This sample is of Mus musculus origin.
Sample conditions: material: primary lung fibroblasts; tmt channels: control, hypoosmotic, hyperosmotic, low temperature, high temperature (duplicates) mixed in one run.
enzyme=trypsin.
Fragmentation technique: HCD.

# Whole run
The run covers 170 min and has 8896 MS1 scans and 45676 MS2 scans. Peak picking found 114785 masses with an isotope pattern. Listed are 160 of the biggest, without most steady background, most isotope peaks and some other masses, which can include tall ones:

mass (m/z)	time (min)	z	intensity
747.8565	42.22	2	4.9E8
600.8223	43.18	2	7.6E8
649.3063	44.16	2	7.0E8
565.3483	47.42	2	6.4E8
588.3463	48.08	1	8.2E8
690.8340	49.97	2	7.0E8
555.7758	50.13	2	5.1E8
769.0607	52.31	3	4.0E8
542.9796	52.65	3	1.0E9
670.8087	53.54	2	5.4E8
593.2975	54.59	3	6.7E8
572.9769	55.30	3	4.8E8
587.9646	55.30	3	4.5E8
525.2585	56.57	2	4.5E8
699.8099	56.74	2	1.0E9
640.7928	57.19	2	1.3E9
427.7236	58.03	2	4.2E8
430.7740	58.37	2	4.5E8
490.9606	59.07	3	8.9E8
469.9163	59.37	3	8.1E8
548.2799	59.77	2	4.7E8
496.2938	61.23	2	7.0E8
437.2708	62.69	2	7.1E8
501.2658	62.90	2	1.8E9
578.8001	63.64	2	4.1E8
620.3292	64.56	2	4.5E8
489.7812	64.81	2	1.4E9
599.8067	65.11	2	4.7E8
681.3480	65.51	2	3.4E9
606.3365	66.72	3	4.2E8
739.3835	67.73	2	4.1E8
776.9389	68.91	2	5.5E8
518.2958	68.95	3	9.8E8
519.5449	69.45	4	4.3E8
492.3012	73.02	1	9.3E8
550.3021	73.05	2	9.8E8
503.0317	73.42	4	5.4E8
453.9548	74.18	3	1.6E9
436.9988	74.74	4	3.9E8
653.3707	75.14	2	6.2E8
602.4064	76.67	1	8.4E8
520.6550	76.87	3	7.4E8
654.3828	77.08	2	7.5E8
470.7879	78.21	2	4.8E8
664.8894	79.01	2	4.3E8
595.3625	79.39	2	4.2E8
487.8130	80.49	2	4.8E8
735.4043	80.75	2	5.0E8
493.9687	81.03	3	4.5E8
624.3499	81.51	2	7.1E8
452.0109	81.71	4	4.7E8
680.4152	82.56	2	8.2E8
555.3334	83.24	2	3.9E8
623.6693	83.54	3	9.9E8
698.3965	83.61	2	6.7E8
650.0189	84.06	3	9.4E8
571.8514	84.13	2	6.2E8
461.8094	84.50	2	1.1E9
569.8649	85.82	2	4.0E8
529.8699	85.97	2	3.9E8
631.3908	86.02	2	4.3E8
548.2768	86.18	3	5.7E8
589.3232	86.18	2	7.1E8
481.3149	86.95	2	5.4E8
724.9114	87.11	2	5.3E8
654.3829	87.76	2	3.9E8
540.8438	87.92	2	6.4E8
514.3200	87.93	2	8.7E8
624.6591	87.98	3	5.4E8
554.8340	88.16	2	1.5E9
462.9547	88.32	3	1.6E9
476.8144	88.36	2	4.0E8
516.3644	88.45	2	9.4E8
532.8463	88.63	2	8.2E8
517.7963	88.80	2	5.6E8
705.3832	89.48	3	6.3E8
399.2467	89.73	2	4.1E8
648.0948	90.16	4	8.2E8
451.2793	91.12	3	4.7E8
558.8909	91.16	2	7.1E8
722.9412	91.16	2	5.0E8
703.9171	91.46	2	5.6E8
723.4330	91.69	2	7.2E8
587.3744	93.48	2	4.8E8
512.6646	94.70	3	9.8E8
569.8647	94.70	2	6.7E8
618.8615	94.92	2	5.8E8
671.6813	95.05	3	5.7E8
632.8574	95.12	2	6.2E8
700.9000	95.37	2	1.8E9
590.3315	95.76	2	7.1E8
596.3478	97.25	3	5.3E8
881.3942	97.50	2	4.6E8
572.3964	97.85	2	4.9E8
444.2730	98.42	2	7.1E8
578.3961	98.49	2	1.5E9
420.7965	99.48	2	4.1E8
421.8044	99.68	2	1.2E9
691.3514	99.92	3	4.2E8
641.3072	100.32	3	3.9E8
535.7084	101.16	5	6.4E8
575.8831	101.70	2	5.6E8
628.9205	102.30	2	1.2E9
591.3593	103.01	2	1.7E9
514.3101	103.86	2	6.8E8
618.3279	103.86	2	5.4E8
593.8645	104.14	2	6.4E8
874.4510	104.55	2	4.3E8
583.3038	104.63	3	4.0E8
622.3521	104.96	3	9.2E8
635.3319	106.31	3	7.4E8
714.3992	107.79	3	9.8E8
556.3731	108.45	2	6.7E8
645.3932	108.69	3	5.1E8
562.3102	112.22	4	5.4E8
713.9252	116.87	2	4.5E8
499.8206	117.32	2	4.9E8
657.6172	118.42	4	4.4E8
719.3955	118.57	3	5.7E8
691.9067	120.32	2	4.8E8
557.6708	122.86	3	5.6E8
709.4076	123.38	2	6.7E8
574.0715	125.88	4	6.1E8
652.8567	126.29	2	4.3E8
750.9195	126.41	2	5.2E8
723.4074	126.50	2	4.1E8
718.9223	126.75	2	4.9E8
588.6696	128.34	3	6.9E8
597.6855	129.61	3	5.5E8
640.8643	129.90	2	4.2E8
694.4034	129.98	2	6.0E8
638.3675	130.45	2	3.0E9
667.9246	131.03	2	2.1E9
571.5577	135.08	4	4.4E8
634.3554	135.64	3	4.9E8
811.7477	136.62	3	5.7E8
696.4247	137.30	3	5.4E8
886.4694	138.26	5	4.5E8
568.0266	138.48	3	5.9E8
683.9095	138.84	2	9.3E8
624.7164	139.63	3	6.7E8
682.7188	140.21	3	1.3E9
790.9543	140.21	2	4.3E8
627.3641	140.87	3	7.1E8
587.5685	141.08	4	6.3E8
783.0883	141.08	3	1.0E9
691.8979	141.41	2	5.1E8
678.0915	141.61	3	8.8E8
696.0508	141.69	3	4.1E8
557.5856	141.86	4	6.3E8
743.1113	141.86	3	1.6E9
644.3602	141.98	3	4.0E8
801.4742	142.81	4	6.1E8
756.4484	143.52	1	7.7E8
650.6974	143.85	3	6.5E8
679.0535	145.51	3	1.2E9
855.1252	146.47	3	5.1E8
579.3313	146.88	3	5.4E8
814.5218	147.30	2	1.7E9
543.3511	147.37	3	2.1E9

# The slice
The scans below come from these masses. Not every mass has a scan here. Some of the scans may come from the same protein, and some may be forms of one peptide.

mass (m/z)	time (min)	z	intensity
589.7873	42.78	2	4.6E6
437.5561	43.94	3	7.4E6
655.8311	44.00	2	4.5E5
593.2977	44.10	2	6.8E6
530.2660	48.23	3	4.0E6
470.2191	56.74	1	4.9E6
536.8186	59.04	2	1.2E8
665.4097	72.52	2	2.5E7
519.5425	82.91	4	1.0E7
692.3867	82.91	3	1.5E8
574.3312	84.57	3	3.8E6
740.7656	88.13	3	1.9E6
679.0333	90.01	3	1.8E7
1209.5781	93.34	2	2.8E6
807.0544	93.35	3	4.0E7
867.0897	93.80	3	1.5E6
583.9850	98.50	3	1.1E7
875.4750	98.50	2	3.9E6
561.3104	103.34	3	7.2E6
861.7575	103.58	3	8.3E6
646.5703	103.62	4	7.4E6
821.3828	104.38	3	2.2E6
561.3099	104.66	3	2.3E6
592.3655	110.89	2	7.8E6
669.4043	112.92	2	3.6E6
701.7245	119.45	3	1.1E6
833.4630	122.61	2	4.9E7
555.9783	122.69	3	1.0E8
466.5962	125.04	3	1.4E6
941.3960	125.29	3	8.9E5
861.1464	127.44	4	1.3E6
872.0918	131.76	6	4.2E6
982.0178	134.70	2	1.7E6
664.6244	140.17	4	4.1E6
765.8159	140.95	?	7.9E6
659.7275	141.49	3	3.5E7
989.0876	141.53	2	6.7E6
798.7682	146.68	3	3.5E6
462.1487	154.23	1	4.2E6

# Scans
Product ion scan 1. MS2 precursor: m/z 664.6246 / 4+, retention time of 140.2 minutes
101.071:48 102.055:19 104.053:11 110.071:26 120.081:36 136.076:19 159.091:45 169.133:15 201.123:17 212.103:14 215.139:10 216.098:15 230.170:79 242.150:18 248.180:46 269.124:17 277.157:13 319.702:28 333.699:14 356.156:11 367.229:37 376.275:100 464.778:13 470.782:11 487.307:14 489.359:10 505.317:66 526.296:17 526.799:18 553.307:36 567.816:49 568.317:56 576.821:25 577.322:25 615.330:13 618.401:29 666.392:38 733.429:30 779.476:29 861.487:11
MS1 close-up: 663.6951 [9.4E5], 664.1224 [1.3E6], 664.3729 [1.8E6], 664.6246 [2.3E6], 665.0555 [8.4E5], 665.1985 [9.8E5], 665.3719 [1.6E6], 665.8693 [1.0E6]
Ranking:
- (+229.16)-HWIISGQTLLQASQQDLEK(+229.16) picked at isotope +2 - 0.98
Source protein: Liprin-beta-1 (Ppfibp1, Q8C8U0)
What each peak is: 376.275 y1 | 230.170 tag ion | 505.317 y2 | 568.317 b8-H2O^2 isotope | 567.816 b8-H2O^2 | 101.071 Imm-Q | 159.091 Imm-W | 666.392 b3 | 367.229 b1 | 553.307 b2 | 733.429 y4 | 618.401 y3 | 779.476 b4 | 110.071 Imm-H | 577.322 b8^2 isotope | 576.821 b8^2 | 102.055 Imm-E | 242.150 int. LQ | 526.799 b7^2 isotope | 201.123 int. IS | 526.296 b7^2 | 216.098 int. SQ | 487.307 y2-H2O | 333.699 b3^2 | 277.157 b2^2 | 861.487 y5 | 215.139 int. TL

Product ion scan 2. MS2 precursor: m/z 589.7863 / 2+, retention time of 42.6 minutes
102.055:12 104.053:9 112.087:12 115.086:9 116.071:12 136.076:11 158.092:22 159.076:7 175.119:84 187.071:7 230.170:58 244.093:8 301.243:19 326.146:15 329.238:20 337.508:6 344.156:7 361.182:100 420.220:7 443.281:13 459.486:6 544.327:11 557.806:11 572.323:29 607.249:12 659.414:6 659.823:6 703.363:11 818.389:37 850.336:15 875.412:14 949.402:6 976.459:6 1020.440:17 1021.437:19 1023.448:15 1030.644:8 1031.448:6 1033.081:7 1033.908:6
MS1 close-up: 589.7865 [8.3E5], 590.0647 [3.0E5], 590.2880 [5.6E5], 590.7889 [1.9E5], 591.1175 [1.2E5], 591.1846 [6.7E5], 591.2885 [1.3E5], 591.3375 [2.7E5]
Ranking:
- (+229.16)-VNEMDGER - 0.99
Source protein: Liprin-beta-1 (Ppfibp1, Q8C8U0)
What each peak is: 361.182 y3 | 175.119 y1 | 230.170 tag ion | 818.389 b5 | 572.323 b3 | 158.092 y1-NH3 | 329.238 b1 | 301.243 a1 | 850.336 y7 | 875.412 b6 | 443.281 b2 | 102.055 Imm-E | 607.249 y5 | 112.087 Imm-R-NH3 | 544.327 a3 | 703.363 b4 | 104.053 Imm-M | 244.093 int. NE | 344.156 y3-NH3 | 159.076 int. GE-CO | 187.071 int. GE

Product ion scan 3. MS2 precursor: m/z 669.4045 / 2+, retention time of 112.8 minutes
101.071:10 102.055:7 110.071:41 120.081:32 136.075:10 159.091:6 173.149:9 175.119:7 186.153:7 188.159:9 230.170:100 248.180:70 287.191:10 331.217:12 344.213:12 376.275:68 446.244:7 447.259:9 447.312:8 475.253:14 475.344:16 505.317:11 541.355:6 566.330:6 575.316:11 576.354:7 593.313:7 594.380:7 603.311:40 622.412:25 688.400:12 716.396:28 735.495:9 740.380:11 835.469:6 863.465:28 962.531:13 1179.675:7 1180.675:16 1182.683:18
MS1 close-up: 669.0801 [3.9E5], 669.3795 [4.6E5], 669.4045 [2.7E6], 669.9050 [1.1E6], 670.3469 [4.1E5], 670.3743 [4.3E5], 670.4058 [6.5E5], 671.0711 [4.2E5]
Ranking:
- (+229.16)-GGMQIFVK(+229.16) - 0.99
Source protein: Polyubiquitin-C (Ubc, P0CG50) (or a close relative)
What each peak is: 230.170 tag ion | 376.275 y1 | 603.311 b4 | 120.081 Imm-F | 863.465 b6 | 716.396 b5 | 622.412 y3 | 475.344 y2 | 475.253 b3 | 962.531 b7 | 688.400 a5 | 344.213 b2 | 575.316 a4 | 287.191 b1 | 101.071 Imm-Q | 735.495 y4 | 447.259 a3 | 835.469 a6

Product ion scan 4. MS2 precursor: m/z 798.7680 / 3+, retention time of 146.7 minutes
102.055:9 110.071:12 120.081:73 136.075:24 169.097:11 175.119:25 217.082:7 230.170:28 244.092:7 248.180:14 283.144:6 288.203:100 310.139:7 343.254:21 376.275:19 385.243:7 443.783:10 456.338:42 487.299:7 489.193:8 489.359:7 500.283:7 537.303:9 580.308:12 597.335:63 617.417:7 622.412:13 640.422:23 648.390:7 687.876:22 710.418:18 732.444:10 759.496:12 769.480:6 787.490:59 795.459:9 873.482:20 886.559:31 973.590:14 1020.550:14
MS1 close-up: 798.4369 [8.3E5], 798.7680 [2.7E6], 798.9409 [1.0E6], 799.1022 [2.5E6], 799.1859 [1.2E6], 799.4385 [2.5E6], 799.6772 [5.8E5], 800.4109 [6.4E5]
Ranking:
- (+229.16)-LLPSFVSSENAFYLPPDLR - 0.99
Source protein: Collagen alpha-3(VI) chain (Col6a3, E9PWQ3)
What each peak is: 288.203 y2 | 120.081 Imm-F | 597.335 y5 | 787.490 b5 | 456.338 b2 | 886.559 b6 | 230.170 tag ion | 175.119 y1 | 136.075 Imm-Y | 640.422 b4 | 343.254 b1 | 873.482 y7 | 710.418 y6 | 1020.550 y8 | 973.590 b7 | 622.412 b4-H2O | 580.308 y5-NH3 | 759.496 a5 | 102.055 Imm-E | 217.082 int. SE | 310.139 int. PPD | 500.283 y4 | 244.092 int. EN | 769.480 b5-H2O

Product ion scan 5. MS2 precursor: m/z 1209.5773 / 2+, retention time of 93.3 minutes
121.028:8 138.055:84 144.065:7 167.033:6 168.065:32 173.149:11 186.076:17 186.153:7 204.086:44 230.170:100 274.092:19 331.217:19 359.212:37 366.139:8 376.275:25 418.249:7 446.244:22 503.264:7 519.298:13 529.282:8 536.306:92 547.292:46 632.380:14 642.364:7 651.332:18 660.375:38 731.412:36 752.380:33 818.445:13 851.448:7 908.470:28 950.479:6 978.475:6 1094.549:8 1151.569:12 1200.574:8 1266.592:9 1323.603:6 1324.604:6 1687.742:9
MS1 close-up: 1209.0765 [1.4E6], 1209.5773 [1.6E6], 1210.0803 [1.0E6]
Ranking:
- (+229.16)-ESTLASC(+57.02)SSNGWGVTDC(+57.02)K(+229.16) picked at isotope +1 - 0.95
Source protein: Lysyl oxidase homolog 2 (Loxl2, P58022)
What each peak is: 230.170 tag ion | 536.306 y2 | 547.292 b3 | 660.375 b4 | 359.212 b1 | 731.412 b5 | 752.380 y4 | 908.470 y6 | 376.275 y1 | 446.244 b2 | 331.217 a1 | 651.332 y3 | 632.380 a4 | 818.445 b6 | 519.298 a3 | 1151.569 y8 | 1266.592 b10 | 529.282 b3-H2O | 1094.549 y7 | 642.364 b4-H2O | 418.249 a2 | 851.448 y5 | 978.475 b7 | 950.479 a7 | 1324.604 b11 isotope | 1323.603 b11

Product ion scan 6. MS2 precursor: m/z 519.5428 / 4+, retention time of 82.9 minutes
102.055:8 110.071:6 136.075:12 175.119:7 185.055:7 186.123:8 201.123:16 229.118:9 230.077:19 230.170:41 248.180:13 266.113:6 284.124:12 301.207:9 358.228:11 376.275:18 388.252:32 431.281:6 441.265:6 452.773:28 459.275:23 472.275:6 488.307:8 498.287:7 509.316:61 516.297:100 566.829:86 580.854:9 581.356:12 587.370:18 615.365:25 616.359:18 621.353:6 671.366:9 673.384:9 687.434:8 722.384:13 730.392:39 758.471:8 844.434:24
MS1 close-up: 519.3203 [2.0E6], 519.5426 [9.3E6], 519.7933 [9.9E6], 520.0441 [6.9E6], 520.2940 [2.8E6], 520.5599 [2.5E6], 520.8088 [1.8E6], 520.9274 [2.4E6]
Ranking:
- (+229.16)-AGTGVDNVDLEAATRK(+229.16) - 0.99
Source protein: D-3-phosphoglycerate dehydrogenase (Phgdh, Q61753)
What each peak is: 516.297 b4 | 566.829 y8^2 | 509.316 y7^2 | 230.170 tag ion | 730.392 b6 | 388.252 y5^2 | 452.773 y6^2 | 615.365 b5 | 844.434 b7 | 459.275 b3 | 230.077 int. DN | 587.370 a5 | 616.359 y9^2 | 376.275 y1 | 201.123 int. DL-CO | 722.384 y11-NH3^2 | 358.228 b2 | 301.207 b1 | 673.384 y10^2 | 229.118 int. DL | 687.434 y4-NH3 | 102.055 Imm-E | 758.471 y5-NH3 | 498.287 b4-H2O | 441.265 b3-H2O | 431.281 a3

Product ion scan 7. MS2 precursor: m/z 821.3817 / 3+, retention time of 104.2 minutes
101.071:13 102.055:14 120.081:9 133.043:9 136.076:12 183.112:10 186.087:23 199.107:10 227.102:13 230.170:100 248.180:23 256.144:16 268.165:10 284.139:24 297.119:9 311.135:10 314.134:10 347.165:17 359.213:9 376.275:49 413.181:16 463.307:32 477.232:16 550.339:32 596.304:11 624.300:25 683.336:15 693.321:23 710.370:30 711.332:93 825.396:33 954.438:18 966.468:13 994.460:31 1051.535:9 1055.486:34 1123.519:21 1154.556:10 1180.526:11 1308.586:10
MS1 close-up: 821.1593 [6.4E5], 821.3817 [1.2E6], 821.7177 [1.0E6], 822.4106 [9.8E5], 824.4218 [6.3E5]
Ranking:
- (+229.16)-SC(+57.02)FSPWEGQVTEDC(+57.02)SSK(+229.16) - 0.99
Source protein: Dermatan-sulfate epimerase (Dse, Q8BLI4)
What each peak is: 230.170 tag ion | 711.332 b4 | 376.275 y1 | 1055.486 y7 | 825.396 y5 | 463.307 y2 | 550.339 y3 | 994.460 b6 | 710.370 y4 | 624.300 b3 | 284.139 int. PW | 693.321 b4-H2O | 186.087 int. GQ | 954.438 y6 | 256.144 int. PW-CO | 477.232 b2 | 413.181 int. PWE | 683.336 a4 | 102.055 Imm-E | 101.071 Imm-Q | 966.468 a6 | 596.304 a3 | 1180.526 b8 | 1154.556 y8 | 1308.586 b9 | 133.043 Imm-C(cam) | 120.081 Imm-F

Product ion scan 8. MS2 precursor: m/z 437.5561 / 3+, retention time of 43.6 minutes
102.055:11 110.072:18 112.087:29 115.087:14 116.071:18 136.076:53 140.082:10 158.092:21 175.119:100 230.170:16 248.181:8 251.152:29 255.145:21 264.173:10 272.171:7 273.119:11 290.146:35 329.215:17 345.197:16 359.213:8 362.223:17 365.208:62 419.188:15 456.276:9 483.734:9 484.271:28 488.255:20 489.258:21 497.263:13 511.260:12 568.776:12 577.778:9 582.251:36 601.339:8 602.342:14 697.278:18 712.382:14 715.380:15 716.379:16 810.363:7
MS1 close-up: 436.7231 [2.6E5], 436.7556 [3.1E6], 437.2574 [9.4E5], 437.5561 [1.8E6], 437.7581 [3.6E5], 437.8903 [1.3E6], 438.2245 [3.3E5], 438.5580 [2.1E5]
Ranking:
- (+229.16)-DRLDYEDR - 0.99
Source protein: Liprin-beta-1 (Ppfibp1, Q8C8U0)
What each peak is: 175.119 y1 | 365.208 b4^2 | 136.076 Imm-Y | 582.251 y4 | 290.146 y2 | 251.152 b2^2 | 112.087 Imm-R-NH3 | 484.271 b2-NH3 | 158.092 y1-NH3 | 697.278 y5 | 345.197 b1 | 230.170 tag ion | 419.188 y3 | 712.382 b4-NH3 | 568.776 b7^2 | 511.260 b6^2 | 102.055 Imm-E | 273.119 y2-NH3 | 483.734 y7^2 | 810.363 y6

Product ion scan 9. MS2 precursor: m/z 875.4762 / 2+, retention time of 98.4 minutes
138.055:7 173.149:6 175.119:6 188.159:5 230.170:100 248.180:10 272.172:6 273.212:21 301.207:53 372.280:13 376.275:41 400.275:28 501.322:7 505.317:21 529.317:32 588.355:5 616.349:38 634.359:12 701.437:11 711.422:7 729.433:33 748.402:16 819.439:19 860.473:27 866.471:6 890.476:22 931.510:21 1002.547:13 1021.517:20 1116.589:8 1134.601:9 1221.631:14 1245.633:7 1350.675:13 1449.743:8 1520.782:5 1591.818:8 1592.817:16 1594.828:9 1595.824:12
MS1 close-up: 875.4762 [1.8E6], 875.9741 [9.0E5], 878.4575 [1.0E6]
Ranking:
- (+229.16)-AVESLMAANEEK(+229.16) - 0.99
Source protein: Liprin-beta-1 (Ppfibp1, Q8C8U0)
What each peak is: 230.170 tag ion | 301.207 b1 | 376.275 y1 | 616.349 b4 | 729.433 b5 | 529.317 b3 | 400.275 b2 | 860.473 b6 | 890.476 y6 | 273.212 a1 | 931.510 b7 | 505.317 y2 | 1021.517 y7 | 819.439 y5 | 748.402 y4 | 1221.631 y9 | 372.280 a2 | 1350.675 y10 | 1002.547 b8 | 634.359 y3 | 701.437 a5 | 1134.601 y8 | 1449.743 y11 | 1116.589 b9 | 711.422 b5-H2O | 501.322 a3 | 1245.633 b10 | 866.471 precursor-H2O^2 | 588.355 a4

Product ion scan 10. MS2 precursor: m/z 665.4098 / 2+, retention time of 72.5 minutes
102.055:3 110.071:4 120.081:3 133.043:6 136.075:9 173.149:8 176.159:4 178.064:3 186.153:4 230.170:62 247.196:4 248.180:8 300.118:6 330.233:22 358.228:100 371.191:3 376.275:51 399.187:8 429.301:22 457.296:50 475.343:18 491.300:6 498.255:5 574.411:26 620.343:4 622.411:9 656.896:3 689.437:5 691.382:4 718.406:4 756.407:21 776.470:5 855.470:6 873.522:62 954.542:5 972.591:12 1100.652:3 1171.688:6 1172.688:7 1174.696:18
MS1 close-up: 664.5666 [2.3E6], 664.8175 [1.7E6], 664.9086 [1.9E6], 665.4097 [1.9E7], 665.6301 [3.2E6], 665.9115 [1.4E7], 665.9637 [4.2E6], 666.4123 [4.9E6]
Ranking:
- (+229.16)-QVPSDVVK(+229.16) - 0.99
Source protein: Lysyl oxidase homolog 2 (Loxl2, P58022)
What each peak is: 358.228 b1 | 873.522 y6 | 230.170 tag ion | 376.275 y1 | 457.296 b2 | 574.411 y3 | 330.233 a1 | 429.301 a2 | 756.407 b5 | 475.343 y2 | 972.591 y7 | 399.187 int. VPSD | 855.470 b6 | 300.118 int. PSD | 954.542 b7 | 776.470 y5 | 689.437 y4 | 498.255 int. PSDVV | 656.896 precursor-NH3^2

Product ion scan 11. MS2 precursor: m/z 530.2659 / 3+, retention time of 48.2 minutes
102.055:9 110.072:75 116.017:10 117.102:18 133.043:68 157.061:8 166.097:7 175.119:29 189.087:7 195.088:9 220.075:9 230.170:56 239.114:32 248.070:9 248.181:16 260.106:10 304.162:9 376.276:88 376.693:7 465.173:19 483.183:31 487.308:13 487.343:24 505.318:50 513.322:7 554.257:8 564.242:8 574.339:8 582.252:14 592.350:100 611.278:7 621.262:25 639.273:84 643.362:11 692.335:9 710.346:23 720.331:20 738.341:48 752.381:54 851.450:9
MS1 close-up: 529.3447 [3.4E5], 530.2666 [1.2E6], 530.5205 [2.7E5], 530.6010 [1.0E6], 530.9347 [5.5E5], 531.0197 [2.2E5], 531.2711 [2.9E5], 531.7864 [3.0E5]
Ranking:
- HTEDVGVVC(+57.02)SEK(+229.16) - 0.99
Source protein: Lysyl oxidase homolog 2 (Loxl2, P58022)
What each peak is: 592.350 y3 | 376.276 y1 | 639.273 b6 | 110.072 Imm-H | 133.043 Imm-C(cam) | 230.170 tag ion | 752.381 y4 | 505.318 y2 | 738.341 b7 | 239.114 b2 | 483.183 b4 | 621.262 b6-H2O | 710.346 a7 | 720.331 b7-H2O | 465.173 b4-H2O | 582.252 b5 | 487.308 y2-H2O | 260.106 int. VC(+57.02) | 102.055 Imm-E | 851.450 y5 | 220.075 int. C(+57.02)S-CO | 248.070 int. C(+57.02)S | 574.339 y3-H2O | 564.242 b5-H2O | 554.257 a5 | 376.693 y4^2 | 611.278 a6

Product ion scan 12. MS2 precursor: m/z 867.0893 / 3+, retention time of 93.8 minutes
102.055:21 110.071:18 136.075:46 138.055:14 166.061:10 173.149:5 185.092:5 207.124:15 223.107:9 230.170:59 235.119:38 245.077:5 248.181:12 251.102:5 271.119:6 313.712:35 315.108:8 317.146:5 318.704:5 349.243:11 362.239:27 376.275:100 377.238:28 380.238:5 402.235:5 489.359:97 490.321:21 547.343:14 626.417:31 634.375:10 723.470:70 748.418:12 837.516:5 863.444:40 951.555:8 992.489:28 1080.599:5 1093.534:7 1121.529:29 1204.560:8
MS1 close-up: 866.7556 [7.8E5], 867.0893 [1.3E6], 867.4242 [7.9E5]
Ranking:
- (+229.16)-FLGSNDEEM(+15.99)SYENNPHIK(+229.16) picked at isotope +1 - 0.99
Source protein: Collagen alpha-1(XI) chain (Col11a1, Q61245)
What each peak is: 376.275 y1 | 489.359 y2 | 723.470 y4 | 230.170 tag ion | 136.075 Imm-Y | 863.444 b6 | 235.119 int. PH | 313.712 y3^2 | 626.417 y3 | 1121.529 b8 | 992.489 b7 | 377.238 b1 | 362.239 y4^2 | 490.321 b2 | 102.055 Imm-E | 110.071 Imm-H | 207.124 int. PH-CO | 547.343 b3 | 748.418 b5 | 349.243 a1 | 634.375 b4 | 223.107 int. SY-CO | 951.555 y6 | 1204.560 b9-CH4SO | 1093.534 a8 | 1080.599 y7 | 245.077 int. DE | 251.102 int. SY | 837.516 y5

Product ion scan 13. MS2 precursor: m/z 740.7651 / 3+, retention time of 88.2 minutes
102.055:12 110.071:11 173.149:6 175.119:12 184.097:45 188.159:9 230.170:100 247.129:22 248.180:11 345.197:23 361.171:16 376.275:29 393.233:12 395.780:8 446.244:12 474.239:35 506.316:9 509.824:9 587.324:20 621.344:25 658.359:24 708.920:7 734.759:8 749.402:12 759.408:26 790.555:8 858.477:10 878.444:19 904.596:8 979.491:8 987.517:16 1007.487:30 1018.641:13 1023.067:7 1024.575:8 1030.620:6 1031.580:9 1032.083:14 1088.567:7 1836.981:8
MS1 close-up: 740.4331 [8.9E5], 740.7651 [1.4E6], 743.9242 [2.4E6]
Ranking:
- (+229.16)-DELASLK(+229.16)EQLEEK(+229.16) picked at isotope +1 - 0.98
Source protein: Liprin-beta-1 (Ppfibp1, Q8C8U0)
What each peak is: 230.170 tag ion | 474.239 b2 | 376.275 y1 | 658.359 b4 | 345.197 b1 | 587.324 b3 | 987.517 y6-NH3 | 102.055 Imm-E | 446.244 a2 | 858.477 b6 | 734.759 precursor-NH3^3

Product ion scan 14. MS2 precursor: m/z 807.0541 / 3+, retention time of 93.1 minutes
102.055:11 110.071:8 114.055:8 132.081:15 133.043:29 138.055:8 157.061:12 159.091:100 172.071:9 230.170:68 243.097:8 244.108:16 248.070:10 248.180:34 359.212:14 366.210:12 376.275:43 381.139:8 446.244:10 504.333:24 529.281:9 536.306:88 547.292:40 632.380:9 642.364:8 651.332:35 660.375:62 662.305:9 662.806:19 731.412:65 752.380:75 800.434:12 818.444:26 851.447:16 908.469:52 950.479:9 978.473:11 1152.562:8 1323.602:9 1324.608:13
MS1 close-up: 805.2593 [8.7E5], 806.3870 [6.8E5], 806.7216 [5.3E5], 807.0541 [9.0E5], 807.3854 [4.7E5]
Ranking:
- (+229.16)-ESTLASC(+57.02)SSNGWGVTDC(+57.02)K(+229.16) picked at isotope +2 - 0.95
Source protein: Lysyl oxidase homolog 2 (Loxl2, P58022)
What each peak is: 159.091 Imm-W | 536.306 y2 | 752.380 y4 | 230.170 tag ion | 731.412 b5 | 660.375 b4 | 908.469 y6 | 376.275 y1 | 547.292 b3 | 651.332 y3 | 133.043 Imm-C(cam) | 818.444 b6 | 244.108 int. GW | 851.447 y5 | 359.212 b1 | 1324.608 b11 isotope | 800.434 b6-H2O | 102.055 Imm-E | 978.473 b7 | 446.244 b2 | 248.070 int. SC(+57.02) | 950.479 a7 | 529.281 b3-H2O | 632.380 a4 | 172.071 int. NG | 1323.602 b11 | 642.364 b4-H2O

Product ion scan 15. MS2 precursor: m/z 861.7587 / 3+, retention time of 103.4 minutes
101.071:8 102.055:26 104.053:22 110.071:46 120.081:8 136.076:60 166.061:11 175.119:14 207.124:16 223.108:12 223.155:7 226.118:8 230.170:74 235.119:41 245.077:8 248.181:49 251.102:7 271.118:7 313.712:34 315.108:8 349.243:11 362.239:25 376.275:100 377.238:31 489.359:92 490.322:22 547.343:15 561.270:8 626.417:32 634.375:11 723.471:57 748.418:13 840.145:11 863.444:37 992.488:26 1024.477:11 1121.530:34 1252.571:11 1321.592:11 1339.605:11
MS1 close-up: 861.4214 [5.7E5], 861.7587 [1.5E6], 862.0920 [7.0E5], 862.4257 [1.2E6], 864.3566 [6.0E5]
Ranking:
- (+229.16)-FLGSNDEEMSYENNPHIK(+229.16) picked at isotope +1 - 0.98
Source protein: Collagen alpha-1(XI) chain (Col11a1, Q61245)
What each peak is: 376.275 y1 | 489.359 y2 | 230.170 tag ion | 136.076 Imm-Y | 723.471 y4 | 110.071 Imm-H | 235.119 int. PH | 863.444 b6 | 1121.530 b8 | 313.712 y3^2 | 626.417 y3 | 377.238 b1 | 992.488 b7 | 102.055 Imm-E | 362.239 y4^2 | 104.053 Imm-M | 490.322 b2 | 207.124 int. PH-CO | 547.343 b3 | 748.418 b5 | 223.108 int. SY-CO | 1252.571 b9 | 1321.592 b10-H2O | 349.243 a1 | 634.375 b4 | 1339.605 b10 | 120.081 Imm-F | 245.077 int. DE | 251.102 int. SY

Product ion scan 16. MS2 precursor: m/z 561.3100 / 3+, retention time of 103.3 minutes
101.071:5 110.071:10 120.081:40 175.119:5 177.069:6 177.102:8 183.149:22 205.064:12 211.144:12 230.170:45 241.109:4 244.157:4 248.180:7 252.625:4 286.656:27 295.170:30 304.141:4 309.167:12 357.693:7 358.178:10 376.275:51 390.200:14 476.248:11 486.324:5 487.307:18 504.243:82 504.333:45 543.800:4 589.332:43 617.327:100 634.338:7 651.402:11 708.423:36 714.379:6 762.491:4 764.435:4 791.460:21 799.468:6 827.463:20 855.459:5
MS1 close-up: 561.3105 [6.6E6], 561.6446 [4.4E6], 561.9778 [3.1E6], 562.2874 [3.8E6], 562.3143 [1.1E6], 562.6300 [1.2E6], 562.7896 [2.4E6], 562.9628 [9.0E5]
Ranking:
- (+229.16)-C(+57.02)NIPIM(+15.99)GFQK(+229.16) - 0.99
Source protein: Lysyl oxidase homolog 2 (Loxl2, P58022)
What each peak is: 617.327 b3 | 504.243 b2 | 376.275 y1 | 230.170 tag ion | 504.333 y2 | 589.332 a3 | 120.081 Imm-F | 708.423 y4 | 183.149 int. IP-CO | 791.460 y5-CH4SO | 827.463 b5 | 487.307 y2-NH3 | 390.200 b1 | 205.064 int. M(+15.99)G | 211.144 int. IP | 476.248 a2 | 651.402 y3 | 358.178 int. PIM(+15.99) | 177.069 int. M(+15.99)G-CO | 714.379 b4 | 799.468 a5 | 486.324 y2-H2O | 855.459 y5 | 101.071 Imm-Q | 244.157 y2-NH3^2

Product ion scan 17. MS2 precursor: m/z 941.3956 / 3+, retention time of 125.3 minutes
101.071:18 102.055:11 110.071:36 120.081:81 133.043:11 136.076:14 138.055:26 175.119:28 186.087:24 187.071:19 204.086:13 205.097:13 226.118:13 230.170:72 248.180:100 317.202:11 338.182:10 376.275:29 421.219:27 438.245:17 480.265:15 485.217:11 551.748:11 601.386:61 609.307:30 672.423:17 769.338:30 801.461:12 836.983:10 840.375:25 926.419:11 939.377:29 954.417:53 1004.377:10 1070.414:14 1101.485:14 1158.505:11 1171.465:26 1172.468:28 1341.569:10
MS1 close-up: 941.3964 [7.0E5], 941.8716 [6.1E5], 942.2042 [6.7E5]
Ranking:
- (+229.16)-SYEC(+57.02)ANFGEQGITMGC(+57.02)WDM(+15.99)YR picked at isotope +2 - 0.90
Source protein: Lysyl oxidase homolog 2 (Loxl2, P58022)
What each peak is: 120.081 Imm-F | 230.170 tag ion | 954.417 b6 | 769.338 b4 | 609.307 b3 | 939.377 y7-CH4SO | 1172.468 y9-CH4SO isotope | 175.119 y1 | 421.219 y3-CH4SO | 1171.465 y9-CH4SO | 840.375 b5 | 101.071 Imm-Q | 480.265 b2 | 1101.485 b7 | 136.076 Imm-Y | 1070.414 y8-CH4SO | 102.055 Imm-E | 1158.505 b8 | 133.043 Imm-C(cam) | 926.419 a6 | 317.202 b1 | 485.217 y3 | 1341.569 y11-CH4SO | 338.182 y2

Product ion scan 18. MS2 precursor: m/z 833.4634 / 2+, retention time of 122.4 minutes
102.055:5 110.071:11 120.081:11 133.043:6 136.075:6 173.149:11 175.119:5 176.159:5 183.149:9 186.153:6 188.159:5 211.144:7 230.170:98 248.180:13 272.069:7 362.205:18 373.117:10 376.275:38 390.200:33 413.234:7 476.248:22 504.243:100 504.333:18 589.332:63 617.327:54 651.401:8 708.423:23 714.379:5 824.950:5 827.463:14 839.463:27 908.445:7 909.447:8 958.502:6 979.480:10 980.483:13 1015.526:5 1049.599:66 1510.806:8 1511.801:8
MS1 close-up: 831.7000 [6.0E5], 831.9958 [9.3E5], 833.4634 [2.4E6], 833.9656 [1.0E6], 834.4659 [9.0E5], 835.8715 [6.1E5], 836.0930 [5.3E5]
Relative to scan 16, this peptide measures about 16.00 Da lighter. Recurring here: that scan's b2, b3, b4, b5, y1, y2, y3 and y4. Shifted by that mass: scan 16's y5 to 839.463.
Ranking:
- (+229.16)-C(+57.02)NIPIMGFQK(+229.16) - 0.99
Source protein: Lysyl oxidase homolog 2 (Loxl2, P58022)
What each peak is: 504.243 b2 | 230.170 tag ion | 1049.599 y7 | 589.332 a3 | 617.327 b3 | 376.275 y1 | 390.200 b1 | 839.463 y5 | 708.423 y4 | 476.248 a2 | 504.333 y2 | 362.205 a1 | 827.463 b5 | 120.081 Imm-F | 183.149 int. IP-CO | 651.401 y3 | 211.144 int. IP | 133.043 Imm-C(cam) | 958.502 b6 | 714.379 b4 | 824.950 precursor-NH3^2 | 1015.526 b7

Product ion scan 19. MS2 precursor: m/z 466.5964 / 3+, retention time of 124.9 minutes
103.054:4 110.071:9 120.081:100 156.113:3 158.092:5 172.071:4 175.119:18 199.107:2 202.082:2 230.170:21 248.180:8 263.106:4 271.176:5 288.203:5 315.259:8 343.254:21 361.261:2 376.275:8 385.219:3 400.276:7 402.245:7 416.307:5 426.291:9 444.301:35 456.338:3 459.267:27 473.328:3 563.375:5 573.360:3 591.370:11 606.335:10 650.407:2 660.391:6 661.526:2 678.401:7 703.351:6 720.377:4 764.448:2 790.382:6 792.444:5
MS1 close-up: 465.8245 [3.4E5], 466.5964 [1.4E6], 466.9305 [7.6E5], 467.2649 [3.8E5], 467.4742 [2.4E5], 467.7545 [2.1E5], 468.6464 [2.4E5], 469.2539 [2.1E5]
Ranking:
- (+229.16)-LTFSNFGNLR - 0.99
Source protein: Liprin-beta-1 (Ppfibp1, Q8C8U0)
What each peak is: 120.081 Imm-F | 444.301 b2 | 459.267 y4 | 343.254 b1 | 230.170 tag ion | 175.119 y1 | 591.370 b3 | 606.335 y5 | 426.291 b2-H2O | 315.259 a1 | 402.245 y3 | 678.401 b4 | 660.391 b4-H2O | 703.351 y6-NH3 | 790.382 y7-NH3 | 158.092 y1-NH3 | 563.375 a3 | 416.307 a2 | 288.203 y2 | 792.444 b5 | 271.176 y2-NH3 | 720.377 y6 | 172.071 int. GN | 385.219 y3-NH3 | 573.360 b3-H2O | 764.448 a5 | 202.082 int. SN | 650.407 a4

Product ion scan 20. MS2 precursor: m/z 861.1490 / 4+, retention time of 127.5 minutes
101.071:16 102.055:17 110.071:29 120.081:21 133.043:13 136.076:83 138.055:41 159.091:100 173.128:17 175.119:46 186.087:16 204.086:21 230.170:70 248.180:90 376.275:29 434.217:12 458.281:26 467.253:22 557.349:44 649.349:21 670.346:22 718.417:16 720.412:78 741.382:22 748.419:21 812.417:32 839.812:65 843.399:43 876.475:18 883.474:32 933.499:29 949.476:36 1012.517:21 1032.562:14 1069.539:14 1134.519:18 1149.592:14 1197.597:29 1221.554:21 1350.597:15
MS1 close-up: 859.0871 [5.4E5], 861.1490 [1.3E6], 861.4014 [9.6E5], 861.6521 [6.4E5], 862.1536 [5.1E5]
Ranking:
- (+229.16)-VEVYYEGQWGTVC(+57.02)DDDFSIHAAHVVC(+57.02)R - 0.99
Source protein: Lysyl oxidase homolog 2 (Loxl2, P58022)
What each peak is: 159.091 Imm-W | 136.076 Imm-Y | 720.412 b4 | 230.170 tag ion | 175.119 y1 | 557.349 b3 | 949.476 y8 | 883.474 b5 | 812.417 y7 | 1197.597 b8 | 110.071 Imm-H | 458.281 b2 | 670.346 y5 | 741.382 y6 | 1012.517 b6 | 120.081 Imm-F | 102.055 Imm-E | 186.087 int. GQ | 101.071 Imm-Q | 1149.592 y10 | 1069.539 b7 | 133.043 Imm-C(cam) | 434.217 y3

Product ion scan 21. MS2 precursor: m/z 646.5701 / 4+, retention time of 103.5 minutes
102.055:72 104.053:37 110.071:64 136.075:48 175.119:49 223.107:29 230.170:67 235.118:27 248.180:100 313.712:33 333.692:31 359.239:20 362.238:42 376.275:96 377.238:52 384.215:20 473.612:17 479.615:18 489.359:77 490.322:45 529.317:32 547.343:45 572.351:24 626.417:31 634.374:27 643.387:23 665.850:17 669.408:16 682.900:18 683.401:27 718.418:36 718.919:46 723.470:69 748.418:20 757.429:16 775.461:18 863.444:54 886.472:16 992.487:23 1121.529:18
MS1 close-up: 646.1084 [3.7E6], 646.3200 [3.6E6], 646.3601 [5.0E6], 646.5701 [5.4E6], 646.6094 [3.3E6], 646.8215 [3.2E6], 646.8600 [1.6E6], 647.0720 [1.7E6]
Ranking:
- (+229.16)-FLGSNDEEMSYENNPHIK(+229.16) picked at isotope +1 - 0.99
Source protein: Collagen alpha-1(XI) chain (Col11a1, Q61245)
What each peak is: 376.275 y1 | 489.359 y2 | 102.055 Imm-E | 723.470 y4 | 230.170 tag ion | 110.071 Imm-H | 863.444 b6 | 377.238 b1 | 136.075 Imm-Y | 490.322 b2 | 547.343 b3 | 362.238 y4^2 | 104.053 Imm-M | 313.712 y3^2 | 626.417 y3 | 235.118 int. PH | 634.374 b4 | 992.487 b7 | 748.418 b5 | 1121.529 b8 | 665.850 y9^2

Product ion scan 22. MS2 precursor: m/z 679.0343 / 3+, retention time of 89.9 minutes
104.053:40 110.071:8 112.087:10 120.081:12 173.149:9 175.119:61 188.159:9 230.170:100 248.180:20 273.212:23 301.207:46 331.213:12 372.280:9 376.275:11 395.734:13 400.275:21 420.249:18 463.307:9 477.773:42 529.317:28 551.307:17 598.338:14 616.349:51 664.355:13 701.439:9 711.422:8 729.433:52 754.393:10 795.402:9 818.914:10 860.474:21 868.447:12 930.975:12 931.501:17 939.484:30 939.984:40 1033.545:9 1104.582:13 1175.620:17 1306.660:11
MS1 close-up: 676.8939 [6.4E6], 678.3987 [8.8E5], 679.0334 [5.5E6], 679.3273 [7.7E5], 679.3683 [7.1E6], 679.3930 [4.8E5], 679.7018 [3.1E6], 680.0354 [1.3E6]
Against scan 9, this peptide measures about 285.14 Da heavier. Recurring here: scan 9's b1, b2, b3, b4, b5 and b6. Shifted by that mass: that scan's y4 to 1033.545 (y6 here), y5 to 1104.582 (y7 here), y6 to 1175.620 (y8 here), y7 to 1306.660 (y9 here).
Ranking:
- (+229.16)-AVESLMAANEEK(+229.16)ER - 0.99
Source protein: Liprin-beta-1 (Ppfibp1, Q8C8U0)
What each peak is: 230.170 tag ion | 175.119 y1 | 729.433 b5 | 616.349 b4 | 301.207 b1 | 104.053 Imm-M | 529.317 b3 | 273.212 a1 | 860.474 b6 | 400.275 b2 | 1175.620 y8 | 598.338 b4-H2O | 395.734 y4^2 | 1104.582 y7 | 331.213 y3^2 | 1306.660 y9 | 112.087 Imm-R-NH3 | 372.280 a2 | 701.439 a5 | 1033.545 y6 | 711.422 b5-H2O

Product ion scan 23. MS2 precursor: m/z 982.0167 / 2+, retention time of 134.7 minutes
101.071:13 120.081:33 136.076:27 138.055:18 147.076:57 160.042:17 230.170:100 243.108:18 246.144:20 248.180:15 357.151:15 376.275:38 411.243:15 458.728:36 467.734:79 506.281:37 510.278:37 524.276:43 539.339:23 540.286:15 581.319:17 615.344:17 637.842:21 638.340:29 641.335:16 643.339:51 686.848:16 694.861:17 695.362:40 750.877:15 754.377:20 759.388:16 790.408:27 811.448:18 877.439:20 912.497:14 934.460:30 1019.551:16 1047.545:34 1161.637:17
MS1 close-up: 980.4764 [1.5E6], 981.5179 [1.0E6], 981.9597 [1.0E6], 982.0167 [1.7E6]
Ranking:
- (+229.16)-FEHFSGLLNNQLSVQ picked at isotope +1 - 0.90
Source protein: Lysyl oxidase homolog 2 (Loxl2, P58022)
What each peak is: 230.170 tag ion | 147.076 y1 | 643.339 b3 | 524.276 b7^2 | 695.362 b10^2 isotope | 506.281 b2 | 1047.545 b7 | 120.081 Imm-F | 934.460 b6 | 638.340 b9^2 isotope | 790.408 b4 | 637.842 b9^2 | 246.144 y2 | 877.439 b5 | 694.861 b10^2 | 615.344 a3 | 1019.551 a7 | 357.151 int. NNQ | 101.071 Imm-Q

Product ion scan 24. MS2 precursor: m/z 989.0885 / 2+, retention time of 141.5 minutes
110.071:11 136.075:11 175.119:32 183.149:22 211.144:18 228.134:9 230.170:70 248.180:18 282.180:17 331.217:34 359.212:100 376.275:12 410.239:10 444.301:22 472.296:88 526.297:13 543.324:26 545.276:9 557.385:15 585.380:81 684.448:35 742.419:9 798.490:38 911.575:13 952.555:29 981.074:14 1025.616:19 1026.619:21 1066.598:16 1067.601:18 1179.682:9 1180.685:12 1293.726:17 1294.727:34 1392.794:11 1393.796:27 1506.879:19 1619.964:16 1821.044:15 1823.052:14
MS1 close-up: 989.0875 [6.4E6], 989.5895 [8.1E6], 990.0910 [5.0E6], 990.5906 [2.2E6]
Ranking:
- (+229.16)-ELLVNLNPIAQPLASR - 0.99
Source protein: H/ACA ribonucleoprotein complex subunit 2 (Nhp2, Q9CRB2)
What each peak is: 359.212 b1 | 472.296 b2 | 585.380 b3 | 230.170 tag ion | 798.490 b5 | 684.448 b4 | 331.217 a1 | 175.119 y1 | 952.555 y9 | 543.324 y5 | 183.149 int. PI-CO | 444.301 a2 | 1026.619 b7 isotope | 1025.616 b7 | 211.144 int. PI | 1067.601 y10 isotope | 282.180 int. PIA | 1293.726 y12 | 1066.598 y10 | 557.385 a3 | 911.575 b6 | 526.297 y5-NH3 | 1180.685 y11 isotope | 1392.794 y13 | 410.239 int. PIAQ | 742.419 y7 | 1179.682 y11 | 228.134 int. NL

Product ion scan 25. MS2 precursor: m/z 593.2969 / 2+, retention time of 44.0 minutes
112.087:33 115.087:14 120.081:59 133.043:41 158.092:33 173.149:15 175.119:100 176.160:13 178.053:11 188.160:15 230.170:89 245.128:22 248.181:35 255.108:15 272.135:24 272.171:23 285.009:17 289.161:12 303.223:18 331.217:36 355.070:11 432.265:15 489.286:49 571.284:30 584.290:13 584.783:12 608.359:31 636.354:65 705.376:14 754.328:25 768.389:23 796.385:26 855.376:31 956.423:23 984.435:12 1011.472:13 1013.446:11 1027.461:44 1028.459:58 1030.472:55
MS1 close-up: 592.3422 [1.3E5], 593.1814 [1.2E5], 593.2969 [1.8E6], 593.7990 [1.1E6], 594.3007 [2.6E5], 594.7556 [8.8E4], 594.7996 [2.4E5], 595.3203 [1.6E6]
Ranking:
- (+229.16)-TTGFC(+57.02)TNR - 0.99
Source protein: Collagen alpha-1(XI) chain (Col11a1, Q61245)
What each peak is: 175.119 y1 | 230.170 tag ion | 636.354 b4 | 120.081 Imm-F | 489.286 b3 | 133.043 Imm-C(cam) | 331.217 b1 | 112.087 Imm-R-NH3 | 158.092 y1-NH3 | 855.376 y7 | 608.359 a4 | 796.385 b5 | 754.328 y6 | 272.135 y2-NH3 | 768.389 a5 | 303.223 a1 | 432.265 b2 | 1011.472 b7 | 584.290 precursor-H2O^2 | 584.783 precursor-NH3^2 | 289.161 y2

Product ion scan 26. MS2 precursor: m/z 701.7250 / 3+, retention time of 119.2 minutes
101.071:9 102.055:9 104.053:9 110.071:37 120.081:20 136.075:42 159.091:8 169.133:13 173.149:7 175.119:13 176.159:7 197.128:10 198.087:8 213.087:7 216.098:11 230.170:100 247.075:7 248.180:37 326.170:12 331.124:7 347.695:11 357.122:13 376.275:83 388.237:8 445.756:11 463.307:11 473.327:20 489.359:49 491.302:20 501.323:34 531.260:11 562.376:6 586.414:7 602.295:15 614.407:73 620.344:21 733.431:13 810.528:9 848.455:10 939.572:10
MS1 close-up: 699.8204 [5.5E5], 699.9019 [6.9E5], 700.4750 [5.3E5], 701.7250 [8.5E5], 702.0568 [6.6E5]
Ranking:
- (+229.16)-ASLLPVETSQDLEDK(+229.16) - 0.99
Source protein: Activating transcription factor 7-interacting protein 1 (Atf7ip, Q7TT18)
What each peak is: 230.170 tag ion | 376.275 y1 | 614.407 b4 | 501.323 b3 | 620.344 y3 | 491.302 y2 | 473.327 a3 | 733.431 y4 | 326.170 int. PVE | 939.572 b7 | 848.455 y5 | 101.071 Imm-Q | 810.528 b6 | 102.055 Imm-E | 388.237 b2 | 586.414 a4 | 331.124 int. SQD

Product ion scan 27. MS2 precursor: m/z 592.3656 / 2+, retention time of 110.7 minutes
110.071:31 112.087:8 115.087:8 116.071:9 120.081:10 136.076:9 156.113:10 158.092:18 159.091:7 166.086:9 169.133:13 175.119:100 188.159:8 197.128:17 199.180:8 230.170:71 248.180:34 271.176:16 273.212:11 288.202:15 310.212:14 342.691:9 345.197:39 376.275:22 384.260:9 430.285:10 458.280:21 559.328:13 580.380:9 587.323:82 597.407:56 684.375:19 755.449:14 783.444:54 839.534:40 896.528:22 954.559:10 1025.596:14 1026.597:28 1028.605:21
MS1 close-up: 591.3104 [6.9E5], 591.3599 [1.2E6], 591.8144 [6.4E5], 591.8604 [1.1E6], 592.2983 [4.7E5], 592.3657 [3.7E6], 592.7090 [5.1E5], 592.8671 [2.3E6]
Ranking:
- (+229.16)-DLEPVLLR - 0.99
Source protein: Chordin (Chrd, Q9Z0E2)
What each peak is: 175.119 y1 | 587.323 b3 | 230.170 tag ion | 597.407 y5 | 783.444 b5 | 839.534 y7 | 345.197 b1 | 896.528 b6 | 458.280 b2 | 684.375 b4 | 158.092 y1-NH3 | 197.128 int. PV | 271.176 y2-NH3 | 288.202 y2 | 755.449 a5 | 310.212 int. PVL | 169.133 int. PV-CO | 559.328 a3 | 430.285 a2 | 580.380 y5-NH3 | 384.260 y3-NH3 | 112.087 Imm-R-NH3

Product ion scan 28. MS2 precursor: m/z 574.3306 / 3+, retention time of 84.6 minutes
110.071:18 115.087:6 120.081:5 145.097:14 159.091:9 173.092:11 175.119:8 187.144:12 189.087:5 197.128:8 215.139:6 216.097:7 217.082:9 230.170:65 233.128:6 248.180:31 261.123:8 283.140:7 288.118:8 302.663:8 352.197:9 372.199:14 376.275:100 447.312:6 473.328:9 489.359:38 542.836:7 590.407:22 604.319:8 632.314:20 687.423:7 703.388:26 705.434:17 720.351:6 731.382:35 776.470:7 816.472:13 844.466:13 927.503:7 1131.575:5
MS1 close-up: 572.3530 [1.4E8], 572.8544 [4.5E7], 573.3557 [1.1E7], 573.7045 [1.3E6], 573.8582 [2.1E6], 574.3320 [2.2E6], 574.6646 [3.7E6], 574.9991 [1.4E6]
Ranking:
- SQRPYVLTADTLK(+229.16) - 0.99
Source protein: Collagen alpha-3(VI) chain (Col6a3, E9PWQ3)
What each peak is: 376.275 y1 | 230.170 tag ion | 489.359 y2 | 731.382 b6 | 703.388 a6 | 590.407 y3 | 632.314 b5 | 705.434 y4 | 145.097 int. TA-CO | 372.199 b3 | 816.472 a7 | 844.466 b7 | 187.144 int. LT-CO | 173.092 int. TA | 217.082 int. DT | 261.123 int. PY | 288.118 int. TAD | 604.319 a5 | 197.128 int. LT-H2O | 216.097 b2 | 776.470 y5 | 687.423 y4-H2O | 927.503 b8-H2O | 233.128 int. PY-CO | 215.139 int. LT | 189.087 int. DT-CO | 1131.575 b10

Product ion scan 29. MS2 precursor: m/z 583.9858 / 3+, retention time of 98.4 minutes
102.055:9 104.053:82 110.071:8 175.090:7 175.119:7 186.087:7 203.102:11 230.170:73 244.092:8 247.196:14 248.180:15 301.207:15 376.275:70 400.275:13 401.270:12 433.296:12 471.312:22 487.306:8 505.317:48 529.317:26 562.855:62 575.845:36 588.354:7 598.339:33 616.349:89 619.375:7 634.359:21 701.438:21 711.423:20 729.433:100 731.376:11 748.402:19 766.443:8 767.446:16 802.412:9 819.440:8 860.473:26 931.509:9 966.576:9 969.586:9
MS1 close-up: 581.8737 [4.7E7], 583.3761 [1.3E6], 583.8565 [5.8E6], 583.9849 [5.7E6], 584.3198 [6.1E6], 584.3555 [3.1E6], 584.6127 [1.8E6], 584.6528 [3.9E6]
The same neutral mass as scan 9, in a different charge state and at about the same time. The peaks in common include scan 9's b5, b6, b7, y1, y2, y3, y4 and y5.
Ranking:
- (+229.16)-AVESLMAANEEK(+229.16) - 0.99
Source protein: Liprin-beta-1 (Ppfibp1, Q8C8U0)
What each peak is: 729.433 b5 | 616.349 b4 | 104.053 Imm-M | 230.170 tag ion | 376.275 y1 | 505.317 y2 | 598.339 b4-H2O | 529.317 b3 | 860.473 b6 | 634.359 y3 | 701.438 a5 | 711.423 b5-H2O | 748.402 y4 | 301.207 b1 | 400.275 b2 | 731.376 y4-NH3 | 931.509 b7 | 802.412 y5-NH3 | 102.055 Imm-E | 819.440 y5 | 244.092 int. NE | 487.306 y2-H2O | 588.354 a4 | 186.087 int. AN

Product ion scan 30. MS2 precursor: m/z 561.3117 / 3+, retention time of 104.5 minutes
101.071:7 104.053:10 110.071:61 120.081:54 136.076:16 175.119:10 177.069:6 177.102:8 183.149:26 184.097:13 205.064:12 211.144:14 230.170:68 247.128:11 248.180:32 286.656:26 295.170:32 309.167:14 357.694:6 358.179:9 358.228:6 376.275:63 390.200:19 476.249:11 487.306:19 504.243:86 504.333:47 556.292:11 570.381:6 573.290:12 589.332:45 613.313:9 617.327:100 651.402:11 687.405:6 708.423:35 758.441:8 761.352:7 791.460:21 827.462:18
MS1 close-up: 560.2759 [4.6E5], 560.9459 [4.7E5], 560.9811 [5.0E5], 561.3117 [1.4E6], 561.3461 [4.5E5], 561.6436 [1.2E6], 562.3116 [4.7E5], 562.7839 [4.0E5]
The same precursor as scan 16. Shared peaks include scan 16's b1, b2, b3, b5, y1, y2, y3 and y4.
Ranking:
- (+229.16)-C(+57.02)NIPIM(+15.99)GFQK(+229.16) - 0.99
Source protein: Lysyl oxidase homolog 2 (Loxl2, P58022)
What each peak is: 617.327 b3 | 504.243 b2 | 230.170 tag ion | 376.275 y1 | 120.081 Imm-F | 504.333 y2 | 589.332 a3 | 708.423 y4 | 183.149 int. IP-CO | 791.460 y5-CH4SO | 487.306 y2-NH3 | 390.200 b1 | 827.462 b5 | 211.144 int. IP | 205.064 int. M(+15.99)G | 476.249 a2 | 651.402 y3 | 104.053 Imm-M | 358.179 int. PIM(+15.99) | 101.071 Imm-Q | 177.069 int. M(+15.99)G-CO

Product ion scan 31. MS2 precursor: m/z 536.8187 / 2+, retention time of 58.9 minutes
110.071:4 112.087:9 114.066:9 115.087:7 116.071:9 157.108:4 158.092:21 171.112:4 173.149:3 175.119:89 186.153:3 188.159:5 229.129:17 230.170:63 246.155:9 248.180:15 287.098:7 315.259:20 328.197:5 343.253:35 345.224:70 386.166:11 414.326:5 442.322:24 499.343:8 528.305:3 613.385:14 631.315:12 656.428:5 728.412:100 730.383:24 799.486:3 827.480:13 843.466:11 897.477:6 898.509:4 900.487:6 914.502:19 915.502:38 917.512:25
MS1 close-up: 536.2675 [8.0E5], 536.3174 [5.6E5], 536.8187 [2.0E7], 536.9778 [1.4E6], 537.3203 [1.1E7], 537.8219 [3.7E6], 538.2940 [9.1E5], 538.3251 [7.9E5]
Ranking:
- (+229.16)-LVGNDVAR - 0.99
Source protein: Lipoprotein lipase (Lpl, P11152)
What each peak is: 728.412 b5 | 175.119 y1 | 345.224 y3 | 230.170 tag ion | 343.253 b1 | 730.383 y7 | 442.322 b2 | 158.092 y1-NH3 | 315.259 a1 | 229.129 y2-NH3 | 613.385 b4 | 827.480 b6 | 631.315 y6 | 386.166 int. VGND | 112.087 Imm-R-NH3 | 246.155 y2 | 499.343 b3 | 287.098 int. GND | 328.197 y3-NH3 | 414.326 a2 | 171.112 int. VA | 157.108 y1-H2O | 528.305 precursor-NH3^2 | 799.486 a6

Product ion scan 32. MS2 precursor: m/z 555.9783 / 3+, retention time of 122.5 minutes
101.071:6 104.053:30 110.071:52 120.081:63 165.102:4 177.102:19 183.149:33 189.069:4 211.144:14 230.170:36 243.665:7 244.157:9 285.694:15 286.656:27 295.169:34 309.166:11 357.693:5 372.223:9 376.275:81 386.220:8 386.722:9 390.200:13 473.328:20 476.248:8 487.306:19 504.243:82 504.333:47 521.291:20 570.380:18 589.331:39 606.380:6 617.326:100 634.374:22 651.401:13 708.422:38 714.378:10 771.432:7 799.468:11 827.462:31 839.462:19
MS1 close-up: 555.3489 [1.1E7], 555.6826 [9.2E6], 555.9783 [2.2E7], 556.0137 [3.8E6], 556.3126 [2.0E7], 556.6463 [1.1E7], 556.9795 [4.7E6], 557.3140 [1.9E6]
The same neutral mass as scan 18, in a different charge state and at about the same time. Shared peaks include that scan's b3, b4, b5, y1, y2, y3, y4 and y5.
Ranking:
- (+229.16)-C(+57.02)NIPIMGFQK(+229.16) - 0.99
Source protein: Lysyl oxidase homolog 2 (Loxl2, P58022)
What each peak is: 617.326 b3 | 504.243 b2 | 376.275 y1 | 120.081 Imm-F | 504.333 y2 | 589.331 a3 | 708.422 y4 | 230.170 tag ion | 183.149 int. IP-CO | 827.462 b5 | 104.053 Imm-M | 634.374 y3-NH3 | 487.306 y2-NH3 | 839.462 y5 | 211.144 int. IP | 651.401 y3 | 390.200 b1 | 799.468 a5 | 714.378 b4 | 244.157 y2-NH3^2 | 476.248 a2 | 101.071 Imm-Q | 189.069 int. MG

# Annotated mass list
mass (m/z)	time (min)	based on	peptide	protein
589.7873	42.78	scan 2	(+229.16)-VNEMDGER	Ppfibp1
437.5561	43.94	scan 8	(+229.16)-DRLDYEDR	Ppfibp1
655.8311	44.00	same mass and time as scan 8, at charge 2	(+229.16)-DRLDYEDR	Ppfibp1
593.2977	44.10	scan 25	(+229.16)-TTGFC(+57.02)TNR	Col11a1
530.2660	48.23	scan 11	HTEDVGVVC(+57.02)SEK(+229.16)	Loxl2
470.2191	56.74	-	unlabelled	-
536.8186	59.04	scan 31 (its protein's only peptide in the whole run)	(+229.16)-LVGNDVAR	Lpl (rests on one peptide)
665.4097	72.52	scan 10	(+229.16)-QVPSDVVK(+229.16)	Loxl2
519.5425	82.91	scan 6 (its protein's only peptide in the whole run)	(+229.16)-AGTGVDNVDLEAATRK(+229.16)	Phgdh (rests on one peptide)
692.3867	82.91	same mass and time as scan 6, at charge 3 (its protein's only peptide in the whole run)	(+229.16)-AGTGVDNVDLEAATRK(+229.16)	Phgdh (rests on one peptide)
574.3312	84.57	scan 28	SQRPYVLTADTLK(+229.16)	Col6a3
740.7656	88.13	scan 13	(+229.16)-DELASLK(+229.16)EQLEEK(+229.16) picked at isotope +1	Ppfibp1
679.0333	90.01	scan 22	(+229.16)-AVESLMAANEEK(+229.16)ER	Ppfibp1
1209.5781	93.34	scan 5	(+229.16)-ESTLASC(+57.02)SSNGWGVTDC(+57.02)K(+229.16) picked at isotope +1	Loxl2
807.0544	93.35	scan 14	(+229.16)-ESTLASC(+57.02)SSNGWGVTDC(+57.02)K(+229.16) picked at isotope +2	Loxl2
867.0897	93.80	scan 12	(+229.16)-FLGSNDEEM(+15.99)SYENNPHIK(+229.16) picked at isotope +1	Col11a1
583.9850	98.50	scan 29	(+229.16)-AVESLMAANEEK(+229.16)	Ppfibp1
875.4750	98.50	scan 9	(+229.16)-AVESLMAANEEK(+229.16)	Ppfibp1
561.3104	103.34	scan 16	(+229.16)-C(+57.02)NIPIM(+15.99)GFQK(+229.16)	Loxl2
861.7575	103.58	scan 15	(+229.16)-FLGSNDEEMSYENNPHIK(+229.16) picked at isotope +1	Col11a1
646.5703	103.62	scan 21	(+229.16)-FLGSNDEEMSYENNPHIK(+229.16) picked at isotope +1	Col11a1
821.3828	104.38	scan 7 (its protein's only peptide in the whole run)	(+229.16)-SC(+57.02)FSPWEGQVTEDC(+57.02)SSK(+229.16)	Dse (rests on one peptide)
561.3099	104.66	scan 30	(+229.16)-C(+57.02)NIPIM(+15.99)GFQK(+229.16)	Loxl2
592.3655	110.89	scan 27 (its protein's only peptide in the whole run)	(+229.16)-DLEPVLLR	Chrd (rests on one peptide)
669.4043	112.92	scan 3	(+229.16)-GGMQIFVK(+229.16)	Ubc (or a close relative)
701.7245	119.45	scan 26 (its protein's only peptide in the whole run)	(+229.16)-ASLLPVETSQDLEDK(+229.16)	Atf7ip (rests on one peptide)
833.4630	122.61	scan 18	(+229.16)-C(+57.02)NIPIMGFQK(+229.16)	Loxl2
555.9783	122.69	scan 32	(+229.16)-C(+57.02)NIPIMGFQK(+229.16)	Loxl2
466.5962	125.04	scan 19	(+229.16)-LTFSNFGNLR	Ppfibp1
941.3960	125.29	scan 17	(+229.16)-SYEC(+57.02)ANFGEQGITMGC(+57.02)WDM(+15.99)YR picked at isotope +2	Loxl2
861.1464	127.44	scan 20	(+229.16)-VEVYYEGQWGTVC(+57.02)DDDFSIHAAHVVC(+57.02)R	Loxl2
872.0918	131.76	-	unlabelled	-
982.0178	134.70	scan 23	(+229.16)-FEHFSGLLNNQLSVQ picked at isotope +1	Loxl2
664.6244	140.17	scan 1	(+229.16)-HWIISGQTLLQASQQDLEK(+229.16) picked at isotope +2	Ppfibp1
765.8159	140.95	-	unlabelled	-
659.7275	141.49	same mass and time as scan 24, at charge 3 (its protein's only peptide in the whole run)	(+229.16)-ELLVNLNPIAQPLASR	Nhp2 (rests on one peptide)
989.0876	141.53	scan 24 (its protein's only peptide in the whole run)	(+229.16)-ELLVNLNPIAQPLASR	Nhp2 (rests on one peptide)
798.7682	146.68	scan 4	(+229.16)-LLPSFVSSENAFYLPPDLR	Col6a3
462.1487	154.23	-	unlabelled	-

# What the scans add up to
- Scans 1, 2, 8, 9, 13, 19, 22 and 29: 7 peptides of Liprin-beta-1 (Ppfibp1, Q8C8U0). These scans cover residues 189-196, 214-221, 233-245, 280-293, 629-647 and 864-873 of its 969 residues.
- Scans 4 and 28: 2 peptides of Collagen alpha-3(VI) chain (Col6a3, E9PWQ3). These scans cover residues 1916-1928 and 2812-2830 of its 3284 residues.
- Scans 5, 10, 11, 14, 16, 17, 18, 20, 23, 30 and 32: 7 peptides of Lysyl oxidase homolog 2 (Loxl2, P58022). These scans cover residues 51-58, 75-101, 135-164, 427-436, 672-692 and 762-776 of its 776 residues.
- Scans 12, 15, 21 and 25: 2 peptides of Collagen alpha-1(XI) chain (Col11a1, Q61245). These scans cover residues 56-63 and 1732-1749 of its 1804 residues.